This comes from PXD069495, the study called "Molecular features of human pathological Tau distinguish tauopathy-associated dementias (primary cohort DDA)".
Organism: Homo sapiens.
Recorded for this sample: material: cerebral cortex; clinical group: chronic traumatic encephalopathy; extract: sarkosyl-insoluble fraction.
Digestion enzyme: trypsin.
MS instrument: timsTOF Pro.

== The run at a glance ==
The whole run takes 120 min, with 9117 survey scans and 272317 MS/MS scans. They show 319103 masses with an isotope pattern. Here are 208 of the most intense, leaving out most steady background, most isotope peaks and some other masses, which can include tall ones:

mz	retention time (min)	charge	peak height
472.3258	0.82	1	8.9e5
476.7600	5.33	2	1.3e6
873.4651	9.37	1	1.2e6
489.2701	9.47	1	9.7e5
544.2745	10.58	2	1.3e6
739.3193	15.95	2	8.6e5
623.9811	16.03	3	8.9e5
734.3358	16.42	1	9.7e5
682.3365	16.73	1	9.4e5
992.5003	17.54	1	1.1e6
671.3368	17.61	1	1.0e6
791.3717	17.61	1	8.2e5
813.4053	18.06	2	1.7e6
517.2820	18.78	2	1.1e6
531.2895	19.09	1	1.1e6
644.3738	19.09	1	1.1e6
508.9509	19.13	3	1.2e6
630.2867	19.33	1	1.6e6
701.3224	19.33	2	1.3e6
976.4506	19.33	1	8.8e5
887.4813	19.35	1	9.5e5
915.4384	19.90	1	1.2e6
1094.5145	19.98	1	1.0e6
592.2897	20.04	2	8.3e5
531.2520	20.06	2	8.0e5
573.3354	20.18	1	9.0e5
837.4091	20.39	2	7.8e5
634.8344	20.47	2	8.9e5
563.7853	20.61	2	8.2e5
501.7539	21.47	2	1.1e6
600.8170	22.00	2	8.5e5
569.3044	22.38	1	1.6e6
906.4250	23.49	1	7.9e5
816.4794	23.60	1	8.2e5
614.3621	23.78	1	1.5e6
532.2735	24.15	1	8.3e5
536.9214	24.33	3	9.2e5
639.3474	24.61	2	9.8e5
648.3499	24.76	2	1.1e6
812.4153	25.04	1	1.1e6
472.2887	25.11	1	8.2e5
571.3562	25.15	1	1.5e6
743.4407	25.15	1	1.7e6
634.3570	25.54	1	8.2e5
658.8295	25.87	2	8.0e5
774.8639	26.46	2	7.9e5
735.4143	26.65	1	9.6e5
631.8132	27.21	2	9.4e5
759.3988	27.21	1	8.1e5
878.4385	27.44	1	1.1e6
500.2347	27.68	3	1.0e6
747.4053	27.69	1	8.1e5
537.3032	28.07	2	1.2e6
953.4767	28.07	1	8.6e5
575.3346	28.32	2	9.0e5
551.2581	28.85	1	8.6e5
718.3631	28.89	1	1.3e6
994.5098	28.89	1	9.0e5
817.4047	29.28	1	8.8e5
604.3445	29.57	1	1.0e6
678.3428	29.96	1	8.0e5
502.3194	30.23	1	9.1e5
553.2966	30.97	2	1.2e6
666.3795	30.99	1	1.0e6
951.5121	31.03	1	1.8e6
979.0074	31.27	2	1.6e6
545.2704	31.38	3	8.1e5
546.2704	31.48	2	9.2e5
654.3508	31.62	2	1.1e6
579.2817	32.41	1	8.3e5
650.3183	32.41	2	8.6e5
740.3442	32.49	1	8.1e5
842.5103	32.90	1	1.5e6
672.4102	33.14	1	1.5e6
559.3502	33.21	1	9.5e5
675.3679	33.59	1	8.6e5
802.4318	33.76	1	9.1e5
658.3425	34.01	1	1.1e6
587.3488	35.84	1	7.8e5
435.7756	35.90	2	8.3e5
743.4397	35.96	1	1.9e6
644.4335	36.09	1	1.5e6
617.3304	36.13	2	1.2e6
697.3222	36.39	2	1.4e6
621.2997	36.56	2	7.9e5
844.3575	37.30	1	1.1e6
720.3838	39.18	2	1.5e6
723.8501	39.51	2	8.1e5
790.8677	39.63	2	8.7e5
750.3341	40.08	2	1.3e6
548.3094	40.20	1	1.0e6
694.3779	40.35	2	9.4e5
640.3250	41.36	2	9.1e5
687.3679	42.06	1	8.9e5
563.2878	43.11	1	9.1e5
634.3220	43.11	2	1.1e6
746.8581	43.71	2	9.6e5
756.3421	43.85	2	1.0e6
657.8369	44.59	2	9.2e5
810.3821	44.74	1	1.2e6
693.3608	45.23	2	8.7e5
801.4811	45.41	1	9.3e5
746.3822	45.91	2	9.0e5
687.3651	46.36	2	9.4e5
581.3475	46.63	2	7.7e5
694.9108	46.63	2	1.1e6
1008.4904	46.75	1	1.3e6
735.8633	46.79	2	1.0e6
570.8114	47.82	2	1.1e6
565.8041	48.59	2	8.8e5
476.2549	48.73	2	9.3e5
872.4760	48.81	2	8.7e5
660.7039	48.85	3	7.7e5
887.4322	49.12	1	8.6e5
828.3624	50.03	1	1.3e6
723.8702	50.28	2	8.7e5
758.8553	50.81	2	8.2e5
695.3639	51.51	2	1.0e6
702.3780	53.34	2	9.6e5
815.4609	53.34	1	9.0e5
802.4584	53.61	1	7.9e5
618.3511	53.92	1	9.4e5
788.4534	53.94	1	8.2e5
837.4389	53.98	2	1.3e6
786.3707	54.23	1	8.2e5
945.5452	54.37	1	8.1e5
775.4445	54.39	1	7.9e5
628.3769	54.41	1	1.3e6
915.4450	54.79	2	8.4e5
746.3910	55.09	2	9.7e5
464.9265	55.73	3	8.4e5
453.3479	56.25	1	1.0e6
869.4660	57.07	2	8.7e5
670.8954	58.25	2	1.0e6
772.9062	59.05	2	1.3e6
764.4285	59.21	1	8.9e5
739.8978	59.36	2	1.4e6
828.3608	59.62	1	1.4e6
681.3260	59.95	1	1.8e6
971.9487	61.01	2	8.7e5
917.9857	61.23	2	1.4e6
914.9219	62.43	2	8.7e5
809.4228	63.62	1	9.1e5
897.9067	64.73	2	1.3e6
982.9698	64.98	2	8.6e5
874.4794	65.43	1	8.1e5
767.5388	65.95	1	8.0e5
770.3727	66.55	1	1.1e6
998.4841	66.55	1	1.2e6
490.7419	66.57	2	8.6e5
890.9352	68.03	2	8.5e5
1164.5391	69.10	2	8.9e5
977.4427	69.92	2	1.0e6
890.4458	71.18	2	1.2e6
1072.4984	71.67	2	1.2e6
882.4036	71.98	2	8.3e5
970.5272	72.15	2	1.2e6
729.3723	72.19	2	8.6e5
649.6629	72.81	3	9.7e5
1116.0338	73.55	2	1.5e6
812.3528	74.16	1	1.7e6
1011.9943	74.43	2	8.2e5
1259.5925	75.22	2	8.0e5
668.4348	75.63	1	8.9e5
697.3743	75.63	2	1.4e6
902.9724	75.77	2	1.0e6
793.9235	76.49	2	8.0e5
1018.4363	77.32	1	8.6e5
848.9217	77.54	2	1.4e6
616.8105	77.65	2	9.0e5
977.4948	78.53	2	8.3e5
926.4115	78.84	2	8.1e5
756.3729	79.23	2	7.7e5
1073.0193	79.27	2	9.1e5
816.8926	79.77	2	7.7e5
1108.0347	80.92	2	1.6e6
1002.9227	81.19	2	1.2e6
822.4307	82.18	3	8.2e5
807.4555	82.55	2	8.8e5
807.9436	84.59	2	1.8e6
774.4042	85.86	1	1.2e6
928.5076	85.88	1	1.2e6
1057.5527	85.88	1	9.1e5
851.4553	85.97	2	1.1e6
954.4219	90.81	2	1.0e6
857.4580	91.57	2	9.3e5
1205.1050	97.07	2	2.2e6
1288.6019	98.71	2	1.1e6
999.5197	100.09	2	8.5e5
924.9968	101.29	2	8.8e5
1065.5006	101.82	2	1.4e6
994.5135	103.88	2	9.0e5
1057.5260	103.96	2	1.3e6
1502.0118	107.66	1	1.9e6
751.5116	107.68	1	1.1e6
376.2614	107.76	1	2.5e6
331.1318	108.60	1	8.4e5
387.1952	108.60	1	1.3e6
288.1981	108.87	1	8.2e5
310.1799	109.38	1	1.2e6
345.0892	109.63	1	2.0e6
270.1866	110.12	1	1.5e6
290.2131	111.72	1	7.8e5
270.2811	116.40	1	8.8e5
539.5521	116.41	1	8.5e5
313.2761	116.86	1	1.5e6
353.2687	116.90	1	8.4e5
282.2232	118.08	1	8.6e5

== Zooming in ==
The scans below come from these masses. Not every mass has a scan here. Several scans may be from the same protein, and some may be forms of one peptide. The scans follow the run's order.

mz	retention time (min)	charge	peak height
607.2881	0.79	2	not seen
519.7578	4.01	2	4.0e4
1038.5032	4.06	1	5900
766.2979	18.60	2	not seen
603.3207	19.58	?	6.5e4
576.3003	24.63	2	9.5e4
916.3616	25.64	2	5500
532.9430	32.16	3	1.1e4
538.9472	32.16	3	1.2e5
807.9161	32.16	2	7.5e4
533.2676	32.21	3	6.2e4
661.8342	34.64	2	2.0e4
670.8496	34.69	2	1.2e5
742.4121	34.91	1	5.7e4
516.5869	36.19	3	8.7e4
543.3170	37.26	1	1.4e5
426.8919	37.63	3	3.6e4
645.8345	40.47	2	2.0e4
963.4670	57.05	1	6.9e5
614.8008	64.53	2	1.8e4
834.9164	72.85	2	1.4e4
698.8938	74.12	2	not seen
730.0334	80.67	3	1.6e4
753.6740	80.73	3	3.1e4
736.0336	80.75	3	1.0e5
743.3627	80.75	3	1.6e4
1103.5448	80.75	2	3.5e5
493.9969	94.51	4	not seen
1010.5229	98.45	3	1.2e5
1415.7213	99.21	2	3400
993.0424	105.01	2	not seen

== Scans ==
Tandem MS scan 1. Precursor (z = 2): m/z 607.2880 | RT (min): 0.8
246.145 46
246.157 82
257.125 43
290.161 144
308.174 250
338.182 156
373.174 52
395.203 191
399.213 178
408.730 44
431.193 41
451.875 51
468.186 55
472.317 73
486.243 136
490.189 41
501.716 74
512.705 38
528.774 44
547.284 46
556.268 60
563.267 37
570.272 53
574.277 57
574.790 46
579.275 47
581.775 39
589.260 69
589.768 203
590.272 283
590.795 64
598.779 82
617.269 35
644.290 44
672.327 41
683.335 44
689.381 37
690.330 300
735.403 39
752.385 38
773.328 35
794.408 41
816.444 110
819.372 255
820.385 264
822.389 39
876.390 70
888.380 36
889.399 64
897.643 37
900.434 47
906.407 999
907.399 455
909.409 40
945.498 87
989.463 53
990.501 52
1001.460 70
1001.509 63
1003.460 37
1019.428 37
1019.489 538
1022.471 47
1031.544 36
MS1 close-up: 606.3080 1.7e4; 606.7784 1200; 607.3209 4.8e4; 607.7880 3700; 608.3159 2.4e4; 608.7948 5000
Interpreted peaks: y3 +HSR (399.213), y4 +S (486.243), y6 +GF (690.330), y7 +E (819.372), y8 +S (906.407), y9 +L (1019.489), b3 +GHL (308.174), b4 +S (395.203), y6-H2O (672.327), y8-H2O (888.380), y10-NH3++ (570.272), b3-H2O (290.161), b6-H2O (563.267), p-NH3++ (598.779), int HLS (338.182)
Best candidate: GHLSEGFSHSR (prob. 99%)

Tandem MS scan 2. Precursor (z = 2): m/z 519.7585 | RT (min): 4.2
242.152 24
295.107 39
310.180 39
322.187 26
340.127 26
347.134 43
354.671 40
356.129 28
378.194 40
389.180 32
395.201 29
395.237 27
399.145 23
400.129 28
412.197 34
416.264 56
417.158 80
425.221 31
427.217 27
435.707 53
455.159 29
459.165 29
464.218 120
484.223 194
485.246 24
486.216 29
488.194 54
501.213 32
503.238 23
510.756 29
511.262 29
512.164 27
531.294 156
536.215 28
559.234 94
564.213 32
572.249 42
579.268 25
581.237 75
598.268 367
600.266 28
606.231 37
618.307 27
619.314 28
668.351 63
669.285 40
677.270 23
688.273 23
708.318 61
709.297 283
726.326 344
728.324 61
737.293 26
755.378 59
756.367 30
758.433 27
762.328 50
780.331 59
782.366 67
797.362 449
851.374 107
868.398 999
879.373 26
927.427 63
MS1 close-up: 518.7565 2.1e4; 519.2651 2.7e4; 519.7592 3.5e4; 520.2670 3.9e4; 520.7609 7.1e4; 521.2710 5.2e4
Interpreted peaks: y2 +YK (310.180), y3 +C[Propionamide] (484.223), y4 +N (598.268), y5 +Q (726.326), y6 +A (797.362), y7 +A (868.398), b3 +AVA (242.152), y4-NH3 (581.237), y5-NH3 (709.297), y6-NH3 (780.331), y7-NH3 (851.374), p-H2O++ (510.756), int QNC[Propionamide] (417.158), int AQNC[Propionamide] (488.194), p-H2O++ isotope (511.262)
Best candidate: AVAAQNC[Propionamide]YK (prob. 99%)

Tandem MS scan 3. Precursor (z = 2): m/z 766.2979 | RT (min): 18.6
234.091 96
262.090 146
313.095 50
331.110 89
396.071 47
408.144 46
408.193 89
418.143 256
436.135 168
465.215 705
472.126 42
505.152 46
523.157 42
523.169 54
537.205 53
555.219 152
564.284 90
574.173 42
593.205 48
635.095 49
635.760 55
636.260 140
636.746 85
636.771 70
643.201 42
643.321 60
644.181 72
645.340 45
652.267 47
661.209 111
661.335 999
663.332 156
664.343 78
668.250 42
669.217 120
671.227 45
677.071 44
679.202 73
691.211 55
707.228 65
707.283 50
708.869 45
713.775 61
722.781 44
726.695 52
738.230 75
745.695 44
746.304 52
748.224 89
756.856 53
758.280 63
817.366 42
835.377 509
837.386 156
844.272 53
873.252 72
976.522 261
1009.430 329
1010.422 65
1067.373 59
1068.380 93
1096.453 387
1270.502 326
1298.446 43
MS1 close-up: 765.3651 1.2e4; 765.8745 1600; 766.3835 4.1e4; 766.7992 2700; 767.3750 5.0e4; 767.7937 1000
Interpreted peaks: y3 +C[Propionamide]SK (408.193), y4 +G (465.215), y5 +V (564.284), y6 +P (661.335), y7 +C[Propionamide] (835.377), y8 +C[Propionamide] (1009.430), y9 +S (1096.453), y10 +C[Propionamide] (1270.502), y10++ (635.760), y11++ +C[Propionamide] (722.781), b2 +SC[Propionamide] (262.090), b3 +C[Propionamide] (436.135), b4 +S (523.169), b8 (1067.373), b10 +GC[Propionamide] (1298.446), y6-H2O (643.321), y7-H2O (817.366), y11-H2O++ (713.775), b4-H2O (505.152), b5-H2O (679.202), a2 (234.091), a3 (408.144)
Best candidate: SC[Propionamide]C[Propionamide]SC[Propionamide]C[Propionamide]PVGC[Propionamide]SK (prob. 99%)

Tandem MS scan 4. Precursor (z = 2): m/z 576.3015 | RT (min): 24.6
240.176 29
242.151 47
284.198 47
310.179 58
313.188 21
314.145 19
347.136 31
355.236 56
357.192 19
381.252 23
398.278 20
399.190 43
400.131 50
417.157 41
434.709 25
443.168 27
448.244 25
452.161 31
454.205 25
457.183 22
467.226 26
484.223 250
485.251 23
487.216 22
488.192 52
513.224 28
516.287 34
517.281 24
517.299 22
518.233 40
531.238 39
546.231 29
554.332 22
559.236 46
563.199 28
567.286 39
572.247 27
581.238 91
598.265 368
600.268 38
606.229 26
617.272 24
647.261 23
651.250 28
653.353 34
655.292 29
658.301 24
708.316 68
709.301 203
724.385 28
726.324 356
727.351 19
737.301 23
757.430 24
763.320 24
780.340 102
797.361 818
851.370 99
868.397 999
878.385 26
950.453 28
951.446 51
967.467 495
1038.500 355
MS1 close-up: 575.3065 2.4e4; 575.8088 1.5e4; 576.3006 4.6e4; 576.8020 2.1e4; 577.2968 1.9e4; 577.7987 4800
Compared with scan 2, this peptide measures about 113.09 Da heavier. Shared peaks include scan 2's y2, y3, y4, y5, y6 and y7. Shifted by that mass: scan 2's b3 to 355.236 (b4 here).
Interpreted peaks: y2 +YK (310.179), y3 +C[Propionamide] (484.223), y4 +N (598.265), y5 +Q (726.324), y6 +A (797.361), y6++ (399.190), y7 +A (868.397), y7++ (434.709), y8 +V (967.467), y9 +A (1038.500), b3 +IAV (284.198), b4 +A (355.236), b6 +AQ (554.332), y4-NH3 (581.238), y5-NH3 (709.301), y6-NH3 (780.340), y7-NH3 (851.370), y8-NH3 (950.453), p-H2O++ (567.286), int AVA (242.151), int AVAA (313.188), int AQN (314.145), int QNC[Propionamide] (417.157), int NC[Propionamide]Y (452.161), int AQNC[Propionamide] (488.192)
Best candidate: IAVAAQNC[Propionamide]YK (prob. 99%)

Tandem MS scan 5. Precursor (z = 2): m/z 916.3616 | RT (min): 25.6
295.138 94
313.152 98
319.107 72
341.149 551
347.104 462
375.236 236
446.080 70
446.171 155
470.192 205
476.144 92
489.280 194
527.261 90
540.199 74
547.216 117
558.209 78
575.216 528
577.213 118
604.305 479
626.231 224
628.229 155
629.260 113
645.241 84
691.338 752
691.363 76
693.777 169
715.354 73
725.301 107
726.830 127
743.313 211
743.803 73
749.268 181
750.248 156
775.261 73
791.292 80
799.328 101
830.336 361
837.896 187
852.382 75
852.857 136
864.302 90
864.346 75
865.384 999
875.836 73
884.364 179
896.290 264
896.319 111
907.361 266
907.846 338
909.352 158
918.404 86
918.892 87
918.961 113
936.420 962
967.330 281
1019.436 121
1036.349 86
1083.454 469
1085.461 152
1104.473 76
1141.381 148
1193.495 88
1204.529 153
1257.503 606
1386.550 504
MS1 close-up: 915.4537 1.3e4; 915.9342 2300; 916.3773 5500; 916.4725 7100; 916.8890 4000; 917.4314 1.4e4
Interpreted peaks: y3 +TVR (375.236), y4 +N (489.280), y5 +D (604.305), y6 +S (691.338), y7 +C[Propionamide] (865.384), y8 +A (936.420), y9 +M[Oxidation] (1083.454), y10 +C[Propionamide] (1257.503), y10++ (629.260), y11 +E (1386.550), y11++ (693.777), y12++ +V (743.313), y13++ +C[Propionamide] (830.336), b3 +GDC[Propionamide] (347.104), b4 +V (446.171), b5 +E (575.216), b6 +C[Propionamide] (749.268), b7 +M[Oxidation] (896.290), b8 +A (967.330), b9 +C[Propionamide] (1141.381), y8-H2O (918.404), a3 (319.107), a5 (547.216), p-CH4SO++ (884.364), p-H2O++ (907.361), p-NH3++ (907.846), int C[Propionamide]VEC[Propionamide] (577.213)
Best candidate: GDC[Propionamide]VEC[Propionamide]M[Oxidation]AC[Propionamide]SDNTVR (prob. 99%)

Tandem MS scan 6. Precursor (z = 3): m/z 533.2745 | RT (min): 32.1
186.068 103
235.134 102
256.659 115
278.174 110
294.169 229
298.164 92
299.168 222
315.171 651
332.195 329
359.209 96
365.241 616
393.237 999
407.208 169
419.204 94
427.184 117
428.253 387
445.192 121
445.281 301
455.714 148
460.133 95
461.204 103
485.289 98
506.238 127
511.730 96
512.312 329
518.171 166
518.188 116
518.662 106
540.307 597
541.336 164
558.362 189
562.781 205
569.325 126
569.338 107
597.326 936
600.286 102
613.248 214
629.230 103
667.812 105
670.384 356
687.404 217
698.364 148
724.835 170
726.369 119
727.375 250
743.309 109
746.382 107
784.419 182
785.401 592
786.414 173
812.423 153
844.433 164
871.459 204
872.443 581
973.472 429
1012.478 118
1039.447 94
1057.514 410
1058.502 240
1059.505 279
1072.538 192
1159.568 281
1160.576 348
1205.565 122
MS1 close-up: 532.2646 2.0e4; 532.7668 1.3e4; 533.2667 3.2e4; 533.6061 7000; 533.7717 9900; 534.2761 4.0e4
Interpreted peaks: none made
Best candidate: no peptide assigned

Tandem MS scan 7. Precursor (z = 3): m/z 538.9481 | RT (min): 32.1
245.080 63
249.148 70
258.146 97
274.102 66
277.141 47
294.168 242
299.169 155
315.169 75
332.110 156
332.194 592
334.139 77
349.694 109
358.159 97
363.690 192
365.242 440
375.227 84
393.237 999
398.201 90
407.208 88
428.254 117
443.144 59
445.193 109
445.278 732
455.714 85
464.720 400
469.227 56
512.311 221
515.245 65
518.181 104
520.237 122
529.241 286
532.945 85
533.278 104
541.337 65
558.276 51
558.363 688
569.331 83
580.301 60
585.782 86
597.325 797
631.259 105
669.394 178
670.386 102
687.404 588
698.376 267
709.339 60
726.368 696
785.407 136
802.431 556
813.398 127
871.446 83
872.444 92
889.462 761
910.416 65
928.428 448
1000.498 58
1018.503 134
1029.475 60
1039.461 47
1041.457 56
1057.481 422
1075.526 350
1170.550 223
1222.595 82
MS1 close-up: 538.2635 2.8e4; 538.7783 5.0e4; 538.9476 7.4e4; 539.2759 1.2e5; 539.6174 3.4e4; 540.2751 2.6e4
Interpreted peaks: y3 +GQK (332.194), y4 +I (445.278), y5 +L (558.363), y6 +E (687.404), y7 +D (802.431), y8 +S (889.462), y9 +E (1018.503), y10 +G (1075.526), y11 +F (1222.595), b2 +RH (294.168), b3 +V (393.237), b5 +FG (597.325), b5++ (299.169), b6 +E (726.368), b6++ (363.690), b7 +S (813.398), b7++ (407.208), b8 +D (928.428), b8++ (464.720), b9 +E (1057.481), b9++ (529.241), b10 +L (1170.550), b10++ (585.782), y2-NH3 (258.146), y3-NH3 (315.169), y4-NH3 (428.254), y5-NH3 (541.337), y6-H2O (669.394), y6-NH3 (670.386), y7-NH3 (785.407), y8-H2O (871.446), y8-NH3 (872.444), y9-H2O (1000.498), b2-NH3 (277.141), b3-H2O (375.227), b5-NH3 (580.301), b6-NH3 (709.339), b7-H2O++ (398.201), b8-H2O (910.416), b8-H2O++ (455.714), b9-H2O (1039.461), b9-H2O++ (520.237), a3 (365.242), a5 (569.331), a6 (698.376), a9 (1029.475), p-H2O+++ (532.945), p-NH3+++ (533.278), int DE (245.080), int GES (274.102), int ESD (332.110), int FGE (334.139), int DEL (358.159), int SDEL (445.193)
Best candidate: RHVFGESDELIGQK (prob. 99%)

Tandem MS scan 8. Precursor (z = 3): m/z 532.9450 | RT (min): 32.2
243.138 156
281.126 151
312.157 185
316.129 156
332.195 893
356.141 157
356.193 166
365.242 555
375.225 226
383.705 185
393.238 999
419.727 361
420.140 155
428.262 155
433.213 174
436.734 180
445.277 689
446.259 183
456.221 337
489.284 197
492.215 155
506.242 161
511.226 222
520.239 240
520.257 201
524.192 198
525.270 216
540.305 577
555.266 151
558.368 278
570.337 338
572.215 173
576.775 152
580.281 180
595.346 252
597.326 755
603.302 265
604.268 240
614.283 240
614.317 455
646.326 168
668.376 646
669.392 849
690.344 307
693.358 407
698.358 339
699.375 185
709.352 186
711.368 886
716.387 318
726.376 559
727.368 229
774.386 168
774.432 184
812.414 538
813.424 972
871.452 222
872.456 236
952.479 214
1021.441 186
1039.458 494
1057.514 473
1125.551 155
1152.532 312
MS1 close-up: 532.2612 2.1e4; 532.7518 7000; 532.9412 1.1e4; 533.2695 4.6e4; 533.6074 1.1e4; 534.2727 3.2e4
Compared with scan 7, the neutral mass is about 18.01 Da lighter. Shared peaks include scan 7's b3, b5, b6, y3, y4 and y5. Moved by the same mass, divided by the ion's charge: that scan's b9 to 1039.458, b9++ to 520.239, b10 to 1152.532, b10++ to 576.775, y6 to 669.392.
Interpreted peaks: y3 +GQK (332.195), y4 +I (445.277), y5 +L (558.368), y6 +E[Dehydrated] (669.392), y8 +SD (871.452), y10 +GE (1057.514), b3 +RHV (393.238), b4 +F (540.305), b5 +G (597.326), b6 +E (726.376), b9 +SDE[Dehydrated] (1039.458), b9++ (520.239), b10 +L (1152.532), b10++ (576.775), y7-H2O++ (383.705), y10-H2O++ (520.257), b3-H2O (375.225), b6-NH3 (709.352), b9-H2O (1021.441), b9-H2O++ (511.226), a3 (365.242), y8 isotope (872.456)
Best candidate: RHVFGESDE[Dehydrated]LIGQK (prob. 65%) or RHVFGES[Dehydrated]DELIGQK (prob. 15%) or RHVFGESD[Dehydrated]ELIGQK (prob. 10%)
Too few site-determining ions to place the modification firmly.

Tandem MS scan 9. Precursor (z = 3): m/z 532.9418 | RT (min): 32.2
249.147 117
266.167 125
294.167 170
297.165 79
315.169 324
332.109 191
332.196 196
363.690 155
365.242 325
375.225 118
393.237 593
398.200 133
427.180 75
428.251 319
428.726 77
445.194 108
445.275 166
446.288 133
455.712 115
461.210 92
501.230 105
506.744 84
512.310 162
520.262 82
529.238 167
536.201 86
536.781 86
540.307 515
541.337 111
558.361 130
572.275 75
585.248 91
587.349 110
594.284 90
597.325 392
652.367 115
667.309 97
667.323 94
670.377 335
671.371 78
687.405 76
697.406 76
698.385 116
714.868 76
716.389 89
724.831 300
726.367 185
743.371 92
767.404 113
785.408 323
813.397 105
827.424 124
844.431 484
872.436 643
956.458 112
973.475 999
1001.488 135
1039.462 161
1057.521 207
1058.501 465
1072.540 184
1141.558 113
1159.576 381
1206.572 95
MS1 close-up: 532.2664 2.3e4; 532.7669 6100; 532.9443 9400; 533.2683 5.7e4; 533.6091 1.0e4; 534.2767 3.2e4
Relative to scan 7, this peptide measures about 18.02 Da lighter. Recurring here: that scan's b3, b5, b6, b6++, y3, y4, y5 and y6. Moved by the same mass, divided by the ion's charge: that scan's b7++ to 398.200, b8++ to 455.712, b9 to 1039.462, y10 to 1057.521.
Interpreted peaks: y3 +GQK (332.196), y4 +I (445.275), y5 +L (558.361), y6 +E (687.405), y10 (1057.521), b2 +RH (294.167), b3 +V (393.237), b4 +F (540.307), b5 +G (597.325), b6 +E (726.367), b6++ (363.690), b7++ +S[Dehydrated] (398.200), b8++ +D (455.712), b9 +E (1039.462), y3-NH3 (315.169), y4-NH3 (428.251), y5-NH3 (541.337), y6-NH3 (670.377), y7-NH3 (785.408), y10-H2O++ (520.262), y11-NH3++ (594.284), b3-H2O (375.225), a3 (365.242), a4 (512.310)
Best candidate: RHVFGES[Dehydrated]DELIGQK (prob. 60%) or RHVFGESD[Dehydrated]ELIGQK (prob. 30%)
Too few site-determining ions to place the modification firmly.

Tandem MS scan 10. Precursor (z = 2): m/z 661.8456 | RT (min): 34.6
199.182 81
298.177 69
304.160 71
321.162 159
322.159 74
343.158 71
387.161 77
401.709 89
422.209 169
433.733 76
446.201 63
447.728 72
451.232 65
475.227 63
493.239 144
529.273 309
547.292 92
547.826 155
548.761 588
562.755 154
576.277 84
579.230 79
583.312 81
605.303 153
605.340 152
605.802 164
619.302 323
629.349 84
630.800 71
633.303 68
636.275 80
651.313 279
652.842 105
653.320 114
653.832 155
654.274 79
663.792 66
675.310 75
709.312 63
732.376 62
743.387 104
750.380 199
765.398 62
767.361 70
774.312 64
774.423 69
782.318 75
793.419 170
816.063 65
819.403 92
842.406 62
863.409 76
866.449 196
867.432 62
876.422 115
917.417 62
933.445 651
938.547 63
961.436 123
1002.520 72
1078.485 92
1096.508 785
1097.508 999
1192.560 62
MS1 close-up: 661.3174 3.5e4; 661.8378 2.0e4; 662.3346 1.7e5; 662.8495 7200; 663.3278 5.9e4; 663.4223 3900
Interpreted peaks: y2 +C[Propionamide]K (321.162), y3 +T (422.209), y4 +A (493.239), y6 +TG (651.313), y7 +V (750.380), y8 +S[Dehydrated] (819.403), y9 +G (876.422), y10 +G (933.445), y11 +Y (1096.508), y11++ (548.761), y12++ +I (605.303), b11 (1002.520), y4-H2O (475.227), y6-H2O (633.303), y7-H2O (732.376), y11-H2O (1078.485), y12-NH3 (1192.560), a2 (199.182), p-H2O++ (652.842), p-NH3++ (653.320), y12++ isotope (605.802), y11 isotope (1097.508)
Best candidate: IIYGGS[Dehydrated]VTGATC[Propionamide]K (prob. 90%)

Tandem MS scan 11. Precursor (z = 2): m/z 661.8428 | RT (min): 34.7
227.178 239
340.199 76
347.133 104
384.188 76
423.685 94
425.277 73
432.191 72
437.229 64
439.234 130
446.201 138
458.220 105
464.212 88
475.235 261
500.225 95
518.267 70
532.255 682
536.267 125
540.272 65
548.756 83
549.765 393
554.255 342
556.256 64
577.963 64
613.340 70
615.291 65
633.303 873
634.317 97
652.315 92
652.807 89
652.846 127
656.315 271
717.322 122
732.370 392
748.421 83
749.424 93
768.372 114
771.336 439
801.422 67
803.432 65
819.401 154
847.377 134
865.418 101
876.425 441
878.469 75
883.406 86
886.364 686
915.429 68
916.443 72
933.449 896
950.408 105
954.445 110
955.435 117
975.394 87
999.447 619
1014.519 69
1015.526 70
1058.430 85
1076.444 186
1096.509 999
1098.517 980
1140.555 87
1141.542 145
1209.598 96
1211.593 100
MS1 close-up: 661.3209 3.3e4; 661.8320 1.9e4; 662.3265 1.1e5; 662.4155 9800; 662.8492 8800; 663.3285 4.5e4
Same precursor as scan 10 and at about the same time. A modification may sit on another residue here, which would move the fragments between the two sites. Shared peaks include that scan's y8, y9, y10, y11 and y11++.
Interpreted peaks: y4 (475.235), y5 +G (532.255), y6 +T (633.303), y7 +V (732.370), y8 +S (819.401), y9 +G (876.425), y10 +G (933.449), y11 +Y (1096.509), y11++ (548.756), y12 +I (1209.598), b2 +II (227.178), y6-H2O (615.291), y10-H2O (915.429), y10-H2O++ (458.220), p-H2O++ (652.846)
Best candidate: IIYGGSVTGAT[Dehydrated]C[Propionamide]K (prob. 85%)

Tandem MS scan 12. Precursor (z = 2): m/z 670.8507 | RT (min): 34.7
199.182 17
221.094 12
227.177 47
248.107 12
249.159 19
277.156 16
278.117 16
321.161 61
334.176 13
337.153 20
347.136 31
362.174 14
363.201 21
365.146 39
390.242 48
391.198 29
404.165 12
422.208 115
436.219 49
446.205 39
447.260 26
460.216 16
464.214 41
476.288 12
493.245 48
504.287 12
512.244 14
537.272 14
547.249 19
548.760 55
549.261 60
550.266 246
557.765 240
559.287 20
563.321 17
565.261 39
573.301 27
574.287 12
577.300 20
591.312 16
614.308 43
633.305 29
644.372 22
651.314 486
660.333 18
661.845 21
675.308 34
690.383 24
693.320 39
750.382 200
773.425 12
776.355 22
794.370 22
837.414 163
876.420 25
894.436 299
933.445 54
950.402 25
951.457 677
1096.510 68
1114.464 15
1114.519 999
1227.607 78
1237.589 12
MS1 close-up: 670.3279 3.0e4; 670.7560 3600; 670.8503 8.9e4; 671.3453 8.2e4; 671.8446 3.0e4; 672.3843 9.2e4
Against scan 10, this peptide measures about 18.01 Da heavier. The peaks in common include that scan's y2, y3, y4, y6 and y7. Shifted by that mass, divided by the ion's charge: scan 10's y8 to 837.414, y9 to 894.436, y10 to 951.457, y11 to 1114.519, y11++ to 557.765.
Interpreted peaks: y2 +C[Propionamide]K (321.161), y3 +T (422.208), y4 +A (493.245), y5 +G (550.266), y6 +T (651.314), y7 +V (750.382), y8 +S (837.414), y9 +G (894.436), y10 +G (951.457), y11 +Y (1114.519), y11++ (557.765), y12 +I (1227.607), y12++ (614.308), b2 +II (227.177), b3 +Y (390.242), b4 +G (447.260), b5 +G (504.287), b6 +S (591.312), b7 +V (690.383), y6-H2O (633.305), y9-H2O (876.420), y10-H2O (933.445), y11-H2O (1096.510), y11-H2O++ (548.760), b6-H2O (573.301), b8-H2O (773.425), a2 (199.182), a5 (476.288), a6 (563.321), p-H2O++ (661.845), int YG (221.094), int IY-CO (249.159), int IY (277.156), int YGG (278.117), int IYG (334.176), int YGGS (365.146), int IYGG (391.198), y11-H2O++ isotope (549.261)
Best candidate: IIYGGSVTGATC[Propionamide]K (prob. 99%)

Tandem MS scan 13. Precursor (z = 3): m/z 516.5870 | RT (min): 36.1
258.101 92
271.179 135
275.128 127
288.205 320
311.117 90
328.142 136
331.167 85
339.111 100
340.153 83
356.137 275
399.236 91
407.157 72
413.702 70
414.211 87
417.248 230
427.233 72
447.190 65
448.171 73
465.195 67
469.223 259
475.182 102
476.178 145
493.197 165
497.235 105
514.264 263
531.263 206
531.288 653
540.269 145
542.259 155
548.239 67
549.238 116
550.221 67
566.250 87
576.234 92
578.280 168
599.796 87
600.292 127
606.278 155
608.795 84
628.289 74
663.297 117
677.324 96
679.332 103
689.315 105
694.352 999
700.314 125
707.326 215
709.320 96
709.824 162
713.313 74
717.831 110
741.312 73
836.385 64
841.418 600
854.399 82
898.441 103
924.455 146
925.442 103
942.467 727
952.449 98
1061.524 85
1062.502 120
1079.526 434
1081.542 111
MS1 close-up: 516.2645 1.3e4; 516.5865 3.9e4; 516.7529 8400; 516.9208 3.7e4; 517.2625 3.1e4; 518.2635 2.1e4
Interpreted peaks: none made
Best candidate: not identified

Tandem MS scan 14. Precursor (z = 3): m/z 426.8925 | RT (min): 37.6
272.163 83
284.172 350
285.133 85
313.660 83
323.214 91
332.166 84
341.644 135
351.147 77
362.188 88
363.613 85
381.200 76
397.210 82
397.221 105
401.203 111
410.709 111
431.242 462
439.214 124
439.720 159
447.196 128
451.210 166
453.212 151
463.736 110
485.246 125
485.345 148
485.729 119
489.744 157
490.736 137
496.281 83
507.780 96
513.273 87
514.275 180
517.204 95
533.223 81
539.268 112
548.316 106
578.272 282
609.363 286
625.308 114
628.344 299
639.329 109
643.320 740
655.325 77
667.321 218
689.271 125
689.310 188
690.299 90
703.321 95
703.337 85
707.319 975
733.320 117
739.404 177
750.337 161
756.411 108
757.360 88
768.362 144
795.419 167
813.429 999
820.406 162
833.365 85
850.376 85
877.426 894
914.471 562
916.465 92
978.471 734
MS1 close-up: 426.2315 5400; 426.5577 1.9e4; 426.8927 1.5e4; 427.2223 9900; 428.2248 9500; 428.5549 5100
Interpreted peaks: none made
Best candidate: unidentified
Some peaks fit a peptide that may have been co-isolated: TVVTGIEM[Oxidation]FHK (3+, m/z 426.56): y2 (284.172), y3 (431.242), y4 (578.272), y5 (707.319), y6 (820.406), y7 (877.426), y8 (978.471)

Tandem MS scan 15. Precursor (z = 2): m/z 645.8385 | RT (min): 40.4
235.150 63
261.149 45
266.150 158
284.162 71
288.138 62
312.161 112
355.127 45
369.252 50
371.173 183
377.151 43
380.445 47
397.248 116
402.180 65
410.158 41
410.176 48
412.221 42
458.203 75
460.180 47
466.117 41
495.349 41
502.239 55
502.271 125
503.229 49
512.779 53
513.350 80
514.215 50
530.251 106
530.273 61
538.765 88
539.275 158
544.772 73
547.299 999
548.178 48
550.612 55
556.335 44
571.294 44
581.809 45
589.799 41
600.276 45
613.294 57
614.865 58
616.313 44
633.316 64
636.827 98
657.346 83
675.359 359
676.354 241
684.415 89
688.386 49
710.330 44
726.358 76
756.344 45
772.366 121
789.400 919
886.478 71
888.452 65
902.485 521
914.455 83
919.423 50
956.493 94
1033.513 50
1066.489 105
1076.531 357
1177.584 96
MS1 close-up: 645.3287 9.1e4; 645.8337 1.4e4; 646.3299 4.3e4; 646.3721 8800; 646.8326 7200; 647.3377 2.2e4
Interpreted peaks: y4 (547.299), y5 +Q (675.359), y6 +N (789.400), y7 +I (902.485), y8 +C[Propionamide] (1076.531), y8++ (538.765), y9 +T (1177.584), b4 (502.271), b5 +N (616.313), y4-NH3 (530.273), y8-NH3++ (530.251), b3-H2O (371.173), b6-H2O (726.358), p-H2O++ (636.827), int C[Propionamide]I (288.138), int C[Propionamide]IN (402.180), int TC[Propionamide]IN (503.229)
Best candidate: LTC[Propionamide]INQPQFR (prob. 99%)

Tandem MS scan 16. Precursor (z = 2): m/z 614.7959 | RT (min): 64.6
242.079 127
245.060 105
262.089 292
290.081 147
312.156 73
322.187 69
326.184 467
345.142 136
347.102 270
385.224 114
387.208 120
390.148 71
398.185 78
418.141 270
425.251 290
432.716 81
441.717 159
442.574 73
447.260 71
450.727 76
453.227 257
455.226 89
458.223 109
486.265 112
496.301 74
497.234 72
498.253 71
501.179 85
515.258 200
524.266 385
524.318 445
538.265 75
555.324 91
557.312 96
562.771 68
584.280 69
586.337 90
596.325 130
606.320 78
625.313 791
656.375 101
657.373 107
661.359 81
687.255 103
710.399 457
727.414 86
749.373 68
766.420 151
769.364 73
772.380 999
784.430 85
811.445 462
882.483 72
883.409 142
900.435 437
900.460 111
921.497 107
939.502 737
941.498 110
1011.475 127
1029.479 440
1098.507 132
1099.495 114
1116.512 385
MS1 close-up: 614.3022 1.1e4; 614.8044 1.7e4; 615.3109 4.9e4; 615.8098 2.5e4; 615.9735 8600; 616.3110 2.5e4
Interpreted peaks: y3 +LGH (326.184), y4 +V (425.251), y5 +V (524.318), y6 +W (710.399), y7 +T (811.445), y8 +A (882.483), y9 +G (939.502), b2 +DC[Propionamide] (290.081), b3 +G (347.102), b4 +A (418.141), y9-H2O (921.497), b5-H2O (501.179), b6-H2O (687.255), a2 (262.089), int WVV (385.224)
Best candidate: DC[Propionamide]GATWVVLGH (prob. 99%)

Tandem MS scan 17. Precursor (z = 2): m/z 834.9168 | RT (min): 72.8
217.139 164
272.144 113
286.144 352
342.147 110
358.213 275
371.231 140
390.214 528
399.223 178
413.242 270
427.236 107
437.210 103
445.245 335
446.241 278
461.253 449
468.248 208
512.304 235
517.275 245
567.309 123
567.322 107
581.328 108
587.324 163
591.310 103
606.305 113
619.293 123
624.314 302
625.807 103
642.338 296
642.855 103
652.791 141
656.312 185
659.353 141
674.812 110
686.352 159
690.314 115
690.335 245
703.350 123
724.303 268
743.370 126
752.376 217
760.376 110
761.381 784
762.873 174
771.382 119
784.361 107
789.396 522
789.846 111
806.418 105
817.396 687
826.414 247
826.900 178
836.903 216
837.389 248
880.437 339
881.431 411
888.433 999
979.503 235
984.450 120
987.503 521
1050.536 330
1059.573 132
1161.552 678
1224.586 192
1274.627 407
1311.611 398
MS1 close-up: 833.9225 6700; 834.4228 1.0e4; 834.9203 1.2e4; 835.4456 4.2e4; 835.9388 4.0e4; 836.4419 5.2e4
Interpreted peaks: y3 +WGK (390.214), y4 +A (461.253), y5 +Y (624.314), y6 +Q (752.376), y7 +Q (880.437), y8 +V (979.503), y9 +A (1050.536), y10 +C[Propionamide] (1224.586), y11 +S (1311.611), y11++ (656.312), y13++ +PL (761.381), b3 +FPL (358.213), b4 +S (445.245), b5 +C[Propionamide] (619.293), b6 +A (690.335), b7 +V (789.396), b4-H2O (427.236), b7-H2O (771.382), p-NH3++ (826.414)
Best candidate: FPLSC[Propionamide]AVQQYAWGK (prob. 99%)

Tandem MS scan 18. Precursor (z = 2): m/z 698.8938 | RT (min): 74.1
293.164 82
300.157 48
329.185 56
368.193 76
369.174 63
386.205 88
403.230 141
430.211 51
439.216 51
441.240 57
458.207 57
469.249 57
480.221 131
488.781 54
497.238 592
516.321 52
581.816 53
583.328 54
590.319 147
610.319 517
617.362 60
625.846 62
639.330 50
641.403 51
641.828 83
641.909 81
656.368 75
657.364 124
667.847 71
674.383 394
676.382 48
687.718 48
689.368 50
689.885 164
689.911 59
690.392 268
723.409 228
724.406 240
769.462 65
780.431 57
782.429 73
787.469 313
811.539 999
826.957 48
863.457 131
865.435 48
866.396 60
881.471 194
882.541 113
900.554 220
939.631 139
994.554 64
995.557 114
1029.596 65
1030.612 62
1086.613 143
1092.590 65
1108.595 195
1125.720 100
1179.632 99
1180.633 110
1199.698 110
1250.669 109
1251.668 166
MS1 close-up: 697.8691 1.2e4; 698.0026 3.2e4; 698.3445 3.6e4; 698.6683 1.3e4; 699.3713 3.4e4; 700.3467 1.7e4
Interpreted peaks: y4 (403.230), y5 +L (516.321), y6 +T (617.362), y7 +G (674.383), y8 +I (787.469), y9 +L (900.554), y10 +E (1029.596), y11 +G (1086.613), y12 +L (1199.698), b4 (368.193), b5 +E (497.238), b6 +L (610.319), b7 +I (723.409), b8 +G (780.431), b9 +T (881.471), b10 +L (994.554), b11 +N (1108.595), b12 +A (1179.632), b13 +A (1250.669), y4-NH3 (386.205), y7-H2O (656.368), y7-NH3 (657.364), y7-NH3++ (329.185), y8-H2O (769.462), y9-H2O (882.541), b3-H2O (293.164), b9-H2O (863.457), p-H2O++ (689.885), int LGE (300.157), int S[Dehydrated]LGE (369.174), p-H2O++ isotope (690.392), b12 isotope (1180.633), b13 isotope (1251.668)
Best candidate: QS[Dehydrated]LGELIGTLNAAK (prob. 85%)

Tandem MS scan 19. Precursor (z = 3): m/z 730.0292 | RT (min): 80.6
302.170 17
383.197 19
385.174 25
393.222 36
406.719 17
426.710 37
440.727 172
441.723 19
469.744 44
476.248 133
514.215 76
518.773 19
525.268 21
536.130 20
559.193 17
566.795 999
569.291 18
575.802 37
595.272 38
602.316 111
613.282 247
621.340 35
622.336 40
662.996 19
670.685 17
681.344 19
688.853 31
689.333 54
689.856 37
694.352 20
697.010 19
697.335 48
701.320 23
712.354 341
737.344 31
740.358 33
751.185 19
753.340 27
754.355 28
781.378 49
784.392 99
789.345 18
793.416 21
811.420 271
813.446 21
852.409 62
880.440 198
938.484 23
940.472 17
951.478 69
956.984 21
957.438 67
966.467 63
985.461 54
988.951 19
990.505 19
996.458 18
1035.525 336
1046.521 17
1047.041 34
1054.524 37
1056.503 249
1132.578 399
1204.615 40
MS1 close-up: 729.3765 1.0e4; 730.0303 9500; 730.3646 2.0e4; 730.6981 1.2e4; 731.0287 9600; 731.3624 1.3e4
Interpreted peaks: y3 +FAR (393.222), y5 +ID (621.340), y6 +Y (784.392), y8 +T[Dehydrated]A (938.484), y8++ (469.744), y9 +P (1035.525), y10 +P (1132.578), y10++ (566.795), y11++ +A (602.316), y12++ +C[Propionamide] (689.333), y19+++ (697.010), b4 (383.197), b6 +TE (613.282), b7 +V (712.354), b8 +V (811.420), b9 +C[Propionamide] (985.461), b10 +A (1056.503), y5-H2O++ (302.170), b6-H2O (595.272), b7-H2O (694.352), b8-H2O (793.416), int PADT (385.174), int PADTE (514.215)
Best candidate: VPADTEVVC[Propionamide]APPT[Dehydrated]AYIDFAR (prob. 85%)

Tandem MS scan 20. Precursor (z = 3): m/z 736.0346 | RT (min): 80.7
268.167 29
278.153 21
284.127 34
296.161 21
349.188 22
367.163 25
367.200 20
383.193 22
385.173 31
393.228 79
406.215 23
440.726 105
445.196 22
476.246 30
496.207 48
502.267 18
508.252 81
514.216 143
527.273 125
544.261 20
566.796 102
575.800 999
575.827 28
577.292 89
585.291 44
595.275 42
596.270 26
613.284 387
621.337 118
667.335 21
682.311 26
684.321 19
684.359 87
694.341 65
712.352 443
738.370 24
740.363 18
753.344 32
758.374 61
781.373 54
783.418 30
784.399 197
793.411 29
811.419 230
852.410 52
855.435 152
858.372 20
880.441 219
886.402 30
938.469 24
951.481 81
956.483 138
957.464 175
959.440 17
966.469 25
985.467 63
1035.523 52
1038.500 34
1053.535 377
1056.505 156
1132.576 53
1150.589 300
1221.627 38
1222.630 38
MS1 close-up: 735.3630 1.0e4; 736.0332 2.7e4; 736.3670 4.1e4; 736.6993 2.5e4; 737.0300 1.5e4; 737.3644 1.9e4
Compared with scan 19, the neutral mass is about 18.02 Da heavier. Recurring here: that scan's b6, b7, b8, b9, b10, y3, y5 and y6. Moved by the same mass, divided by the ion's charge: that scan's y8 to 956.483, y9 to 1053.535, y10 to 1150.589, y10++ to 575.800.
Interpreted peaks: y3 +FAR (393.228), y4 +D (508.252), y5 +I (621.337), y6 +Y (784.399), y7 +A (855.435), y8 +T (956.483), y9 +P (1053.535), y9++ (527.273), y10 +P (1150.589), y10++ (575.800), y11 +A (1221.627), b3 +VPA (268.167), b4 +D (383.193), b6 +TE (613.284), b7 +V (712.352), b8 +V (811.419), b9 +C[Propionamide] (985.467), b10 +A (1056.505), y8-H2O (938.469), y9-H2O (1035.523), y10-H2O (1132.576), y10-H2O++ (566.796), b6-H2O (595.275), b7-H2O (694.341), b8-H2O (793.411), b10-H2O (1038.500), a6 (585.291), a7 (684.359), int PPT (296.161), int APPT (367.200), int PADT (385.173), int DTEV (445.196), int PADTE (514.216), y11 isotope (1222.630)
Best candidate: VPADTEVVC[Propionamide]APPTAYIDFAR (prob. 98%)

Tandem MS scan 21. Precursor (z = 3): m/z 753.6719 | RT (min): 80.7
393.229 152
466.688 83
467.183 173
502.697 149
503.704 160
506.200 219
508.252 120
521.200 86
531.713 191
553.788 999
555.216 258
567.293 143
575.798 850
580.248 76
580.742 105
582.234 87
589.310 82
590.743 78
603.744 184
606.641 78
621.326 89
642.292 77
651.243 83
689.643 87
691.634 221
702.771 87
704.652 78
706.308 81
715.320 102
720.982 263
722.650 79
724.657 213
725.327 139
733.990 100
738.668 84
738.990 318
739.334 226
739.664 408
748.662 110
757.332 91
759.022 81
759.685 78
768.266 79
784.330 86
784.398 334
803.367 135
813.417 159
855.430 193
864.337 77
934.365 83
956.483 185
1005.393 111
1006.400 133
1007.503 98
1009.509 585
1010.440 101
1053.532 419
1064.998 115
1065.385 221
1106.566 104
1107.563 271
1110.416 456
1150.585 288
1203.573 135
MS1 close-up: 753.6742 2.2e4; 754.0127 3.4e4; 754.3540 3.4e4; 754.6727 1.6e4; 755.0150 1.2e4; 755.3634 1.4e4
Interpreted peaks: y3 +FAR (393.229), y4 +D (508.252), y5 +I (621.326), y6 +Y (784.398), y7 +A (855.430), y8 +T (956.483), y9 +P (1053.532), y10 +P (1150.585), y10++ (575.798), b8 (864.337), y10-NH3++ (567.293)
Best candidate: VPADTEVVC[Propionamide]APPTAYIDFAR plus an iron(III) ion in place of three protons (+52.911 Da), site not determined (prob. 40%)

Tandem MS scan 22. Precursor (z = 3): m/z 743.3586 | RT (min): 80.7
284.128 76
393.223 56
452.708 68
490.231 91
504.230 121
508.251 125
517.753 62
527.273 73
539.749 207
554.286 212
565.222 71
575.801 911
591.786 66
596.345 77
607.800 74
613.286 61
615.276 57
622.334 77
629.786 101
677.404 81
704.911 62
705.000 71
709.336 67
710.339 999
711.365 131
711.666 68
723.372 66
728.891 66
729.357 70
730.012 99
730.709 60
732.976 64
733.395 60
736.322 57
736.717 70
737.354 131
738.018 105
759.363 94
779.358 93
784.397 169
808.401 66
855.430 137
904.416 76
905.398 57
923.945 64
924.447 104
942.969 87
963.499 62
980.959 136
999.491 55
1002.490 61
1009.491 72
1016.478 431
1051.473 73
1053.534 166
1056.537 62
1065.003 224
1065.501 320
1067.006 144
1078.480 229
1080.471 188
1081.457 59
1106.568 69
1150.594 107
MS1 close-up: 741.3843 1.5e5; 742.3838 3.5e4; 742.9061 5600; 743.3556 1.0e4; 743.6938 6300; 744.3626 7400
Interpreted peaks: none made
Best candidate: no confident match

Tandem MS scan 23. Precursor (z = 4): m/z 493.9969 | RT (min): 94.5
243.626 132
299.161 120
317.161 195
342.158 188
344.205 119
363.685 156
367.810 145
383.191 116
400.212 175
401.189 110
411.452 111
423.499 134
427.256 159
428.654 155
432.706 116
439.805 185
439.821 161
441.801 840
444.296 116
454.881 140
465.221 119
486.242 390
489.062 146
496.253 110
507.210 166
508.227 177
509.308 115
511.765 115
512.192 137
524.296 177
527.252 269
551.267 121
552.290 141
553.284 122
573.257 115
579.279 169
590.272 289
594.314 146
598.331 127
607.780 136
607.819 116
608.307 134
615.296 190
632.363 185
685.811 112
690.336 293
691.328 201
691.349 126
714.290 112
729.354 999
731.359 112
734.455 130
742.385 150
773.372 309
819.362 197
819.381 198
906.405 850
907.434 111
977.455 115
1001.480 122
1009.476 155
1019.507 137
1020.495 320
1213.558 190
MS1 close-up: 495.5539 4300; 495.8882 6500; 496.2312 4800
Against scan 1, this peptide measures about 759.40 Da heavier. Shared peaks include scan 1's y4, y6, y7, y8 and y9.
Interpreted peaks: y4 (486.242), y4++ (243.626), y5++ +F (317.161), y6 +G (690.336), y7 +E (819.381), y8 +S (906.405), y9 +L (1019.507), y13++ (729.354), y5-H2O (615.296), y7-H2O++ (401.189), y9-H2O (1001.480), int FGH (342.158)
Best candidate: LAFPSPFGHLSEGFSHSR (prob. 90%)

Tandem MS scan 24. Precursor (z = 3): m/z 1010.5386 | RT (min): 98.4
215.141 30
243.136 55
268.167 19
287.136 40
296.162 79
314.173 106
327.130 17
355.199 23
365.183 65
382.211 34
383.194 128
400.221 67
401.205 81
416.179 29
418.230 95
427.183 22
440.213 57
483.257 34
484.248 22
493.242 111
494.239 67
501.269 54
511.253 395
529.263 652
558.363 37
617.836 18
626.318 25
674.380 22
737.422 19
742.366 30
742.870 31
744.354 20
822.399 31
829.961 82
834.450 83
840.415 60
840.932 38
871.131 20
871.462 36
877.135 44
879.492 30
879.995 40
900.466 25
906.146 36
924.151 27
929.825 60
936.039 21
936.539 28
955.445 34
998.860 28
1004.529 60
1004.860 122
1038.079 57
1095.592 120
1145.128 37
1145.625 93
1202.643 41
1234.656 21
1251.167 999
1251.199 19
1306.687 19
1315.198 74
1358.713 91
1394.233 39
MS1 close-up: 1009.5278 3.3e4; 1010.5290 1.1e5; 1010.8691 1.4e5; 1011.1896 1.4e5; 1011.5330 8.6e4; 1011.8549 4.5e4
Interpreted peaks: y5 (558.363), y10 (1145.625), y13++ +SLK (737.422), y16++ +GGA (829.961), y17++ +V (879.492), y18++ +L (936.039), y20++ +GF (1038.079), y21++ +D (1095.592), y22++ +V (1145.128), y23++ +D (1202.643), y24++ +P (1251.167), y25++ +Q (1315.198), y26++ +S (1358.713), y26+++ (906.146), y27++ +A (1394.233), y27+++ (929.825), b2 +EL (243.136), b3 +A (314.173), b4 +S (401.205), b5 +Q (529.263), b6 +P (626.318), b8 +DV (840.415), b9 +D (955.445), y25-NH3++ (1306.687), b3-H2O (296.162), b4-H2O (383.194), b5-H2O (511.253), b8-H2O (822.399), a2 (215.141), a5 (501.269), p-H2O+++ (1004.529), p-NH3+++ (1004.860), int ASQ (287.136), int KPE (355.199), int LASQ (400.221), int PDVD (427.183), int QPDV (440.213), y17++ isotope (879.995), y18++ isotope (936.539)
Best candidate: ELASQPDVDGFLVGGASLKPEFVDIINAK (prob. 99%)

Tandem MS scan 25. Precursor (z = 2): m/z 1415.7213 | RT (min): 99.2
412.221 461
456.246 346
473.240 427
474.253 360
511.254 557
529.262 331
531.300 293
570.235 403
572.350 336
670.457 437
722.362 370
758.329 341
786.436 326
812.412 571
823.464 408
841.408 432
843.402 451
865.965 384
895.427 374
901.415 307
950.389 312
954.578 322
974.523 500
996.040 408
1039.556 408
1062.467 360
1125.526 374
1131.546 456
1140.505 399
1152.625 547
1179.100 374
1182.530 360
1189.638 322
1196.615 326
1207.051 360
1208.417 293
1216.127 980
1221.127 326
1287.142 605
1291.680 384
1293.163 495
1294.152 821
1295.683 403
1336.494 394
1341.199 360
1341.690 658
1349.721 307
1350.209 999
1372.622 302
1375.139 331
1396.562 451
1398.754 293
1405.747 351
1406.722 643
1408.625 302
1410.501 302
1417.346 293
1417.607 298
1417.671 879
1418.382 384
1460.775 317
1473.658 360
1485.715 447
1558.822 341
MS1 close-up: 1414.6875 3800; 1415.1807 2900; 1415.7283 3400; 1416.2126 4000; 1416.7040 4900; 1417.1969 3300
Interpreted peaks: y4 (474.253), y15 (1558.822), y19++ (996.040), b5 (529.262), b15 (1485.715), b23++ (1179.100), b25++ +DI (1293.163), b26++ +I (1349.721), y4-H2O (456.246), b5-H2O (511.254), b26-NH3++ (1341.199), p-H2O++ (1406.722), b26-NH3++ isotope (1341.690)
Best candidate: ELASQPDVDGFLVGGASLKPEFVDIIN (prob. 45%)

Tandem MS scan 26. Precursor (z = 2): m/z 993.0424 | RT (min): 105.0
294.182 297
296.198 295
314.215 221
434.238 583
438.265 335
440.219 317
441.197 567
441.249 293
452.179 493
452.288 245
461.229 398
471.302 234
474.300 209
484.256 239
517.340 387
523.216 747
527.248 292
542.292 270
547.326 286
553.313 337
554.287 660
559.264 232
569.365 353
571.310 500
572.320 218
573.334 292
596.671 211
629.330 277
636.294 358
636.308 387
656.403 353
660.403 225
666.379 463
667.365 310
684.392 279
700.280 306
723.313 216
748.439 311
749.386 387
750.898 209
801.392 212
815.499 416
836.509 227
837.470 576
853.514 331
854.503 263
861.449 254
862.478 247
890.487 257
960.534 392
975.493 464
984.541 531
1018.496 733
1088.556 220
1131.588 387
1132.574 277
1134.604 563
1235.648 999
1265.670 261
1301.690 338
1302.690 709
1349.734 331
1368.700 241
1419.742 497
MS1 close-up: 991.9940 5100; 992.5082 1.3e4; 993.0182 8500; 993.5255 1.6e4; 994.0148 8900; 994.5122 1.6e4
Interpreted peaks: y2 +FK (294.182), y3 +F (441.249), y4 +T (542.292), y5 +S (629.330), y8 +NQF (1018.496), y9 +I (1131.588), y11 +GL (1301.690), b5 (571.310), b6 +L (684.392), b8 +GL (854.503), b4-H2O (440.219), b4-NH3 (441.197), b5-NH3 (554.287), b6-H2O (666.379), b6-NH3 (667.365), b8-NH3 (837.470), p-NH3++ (984.541)
Best candidate: QTLDLLGLINQFSTFFK (prob. 99%)

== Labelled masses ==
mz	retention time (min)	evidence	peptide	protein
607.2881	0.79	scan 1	GHLSEGFSHSR	SQSTM1
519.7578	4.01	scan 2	AVAAQNC[Propionamide]YK	TPI1
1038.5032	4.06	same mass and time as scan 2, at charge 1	AVAAQNC[Propionamide]YK	TPI1
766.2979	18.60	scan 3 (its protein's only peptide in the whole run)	SC[Propionamide]C[Propionamide]SC[Propionamide]C[Propionamide]PVGC[Propionamide]SK	MT1F (rests on one peptide)
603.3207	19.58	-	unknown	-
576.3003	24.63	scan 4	IAVAAQNC[Propionamide]YK	TPI1
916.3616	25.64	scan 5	GDC[Propionamide]VEC[Propionamide]M[Oxidation]AC[Propionamide]SDNTVR	MPI
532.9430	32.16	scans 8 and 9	RHVFGESDE[Dehydrated]LIGQK (site uncertain)	TPI1
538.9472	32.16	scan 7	RHVFGESDELIGQK	TPI1
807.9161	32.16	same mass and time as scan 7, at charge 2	RHVFGESDELIGQK	TPI1
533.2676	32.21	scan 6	unknown	-
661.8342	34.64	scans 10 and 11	IIYGGS[Dehydrated]VTGATC[Propionamide]K	TPI1
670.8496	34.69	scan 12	IIYGGSVTGATC[Propionamide]K	TPI1
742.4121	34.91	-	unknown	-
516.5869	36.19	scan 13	unknown	-
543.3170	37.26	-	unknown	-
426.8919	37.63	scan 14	unknown	-
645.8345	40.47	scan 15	LTC[Propionamide]INQPQFR	EEF1G
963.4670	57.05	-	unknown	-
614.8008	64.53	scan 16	DC[Propionamide]GATWVVLGH	TPI1
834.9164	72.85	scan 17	FPLSC[Propionamide]AVQQYAWGK	MPI
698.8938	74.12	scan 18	QS[Dehydrated]LGELIGTLNAAK	TPI1
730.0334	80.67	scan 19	VPADTEVVC[Propionamide]APPT[Dehydrated]AYIDFAR	TPI1
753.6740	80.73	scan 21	VPADTEVVC[Propionamide]APPTAYIDFAR with an iron(III) ion in place of three protons (+52.911 Da); the site is not settled (only a guess)	TPI1, if the peptide is right
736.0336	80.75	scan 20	VPADTEVVC[Propionamide]APPTAYIDFAR	TPI1
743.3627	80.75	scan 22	unknown	-
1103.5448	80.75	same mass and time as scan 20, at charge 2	VPADTEVVC[Propionamide]APPTAYIDFAR	TPI1
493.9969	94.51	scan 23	LAFPSPFGHLSEGFSHSR	SQSTM1
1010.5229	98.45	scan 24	ELASQPDVDGFLVGGASLKPEFVDIINAK	TPI1
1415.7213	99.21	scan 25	ELASQPDVDGFLVGGASLKPEFVDIIN (only a guess)	TPI1, if the peptide is right
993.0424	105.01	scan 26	QTLDLLGLINQFSTFFK	GPR37L1

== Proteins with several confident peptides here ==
- Scans 1 and 23: 2 peptides of Sequestosome-1 (SQSTM1, Q13501). These scans cover residues 166-183 of its 440 residues.
- Scans 2, 4, 7, 8, 9, 10, 11, 12, 16, 18, 19, 20 and 24: 8 peptides of Triosephosphate isomerase (TPI1, P60174). These scans cover residues 20-53, 60-69, 86-96, 100-113 and 207-248 of its 249 residues. Scans 21 and 25 may belong here too.
- Scans 5 and 17: 2 peptides of Mannose-6-phosphate isomerase (MPI, P34949). These scans cover residues 7-20 and 281-295 of its 423 residues.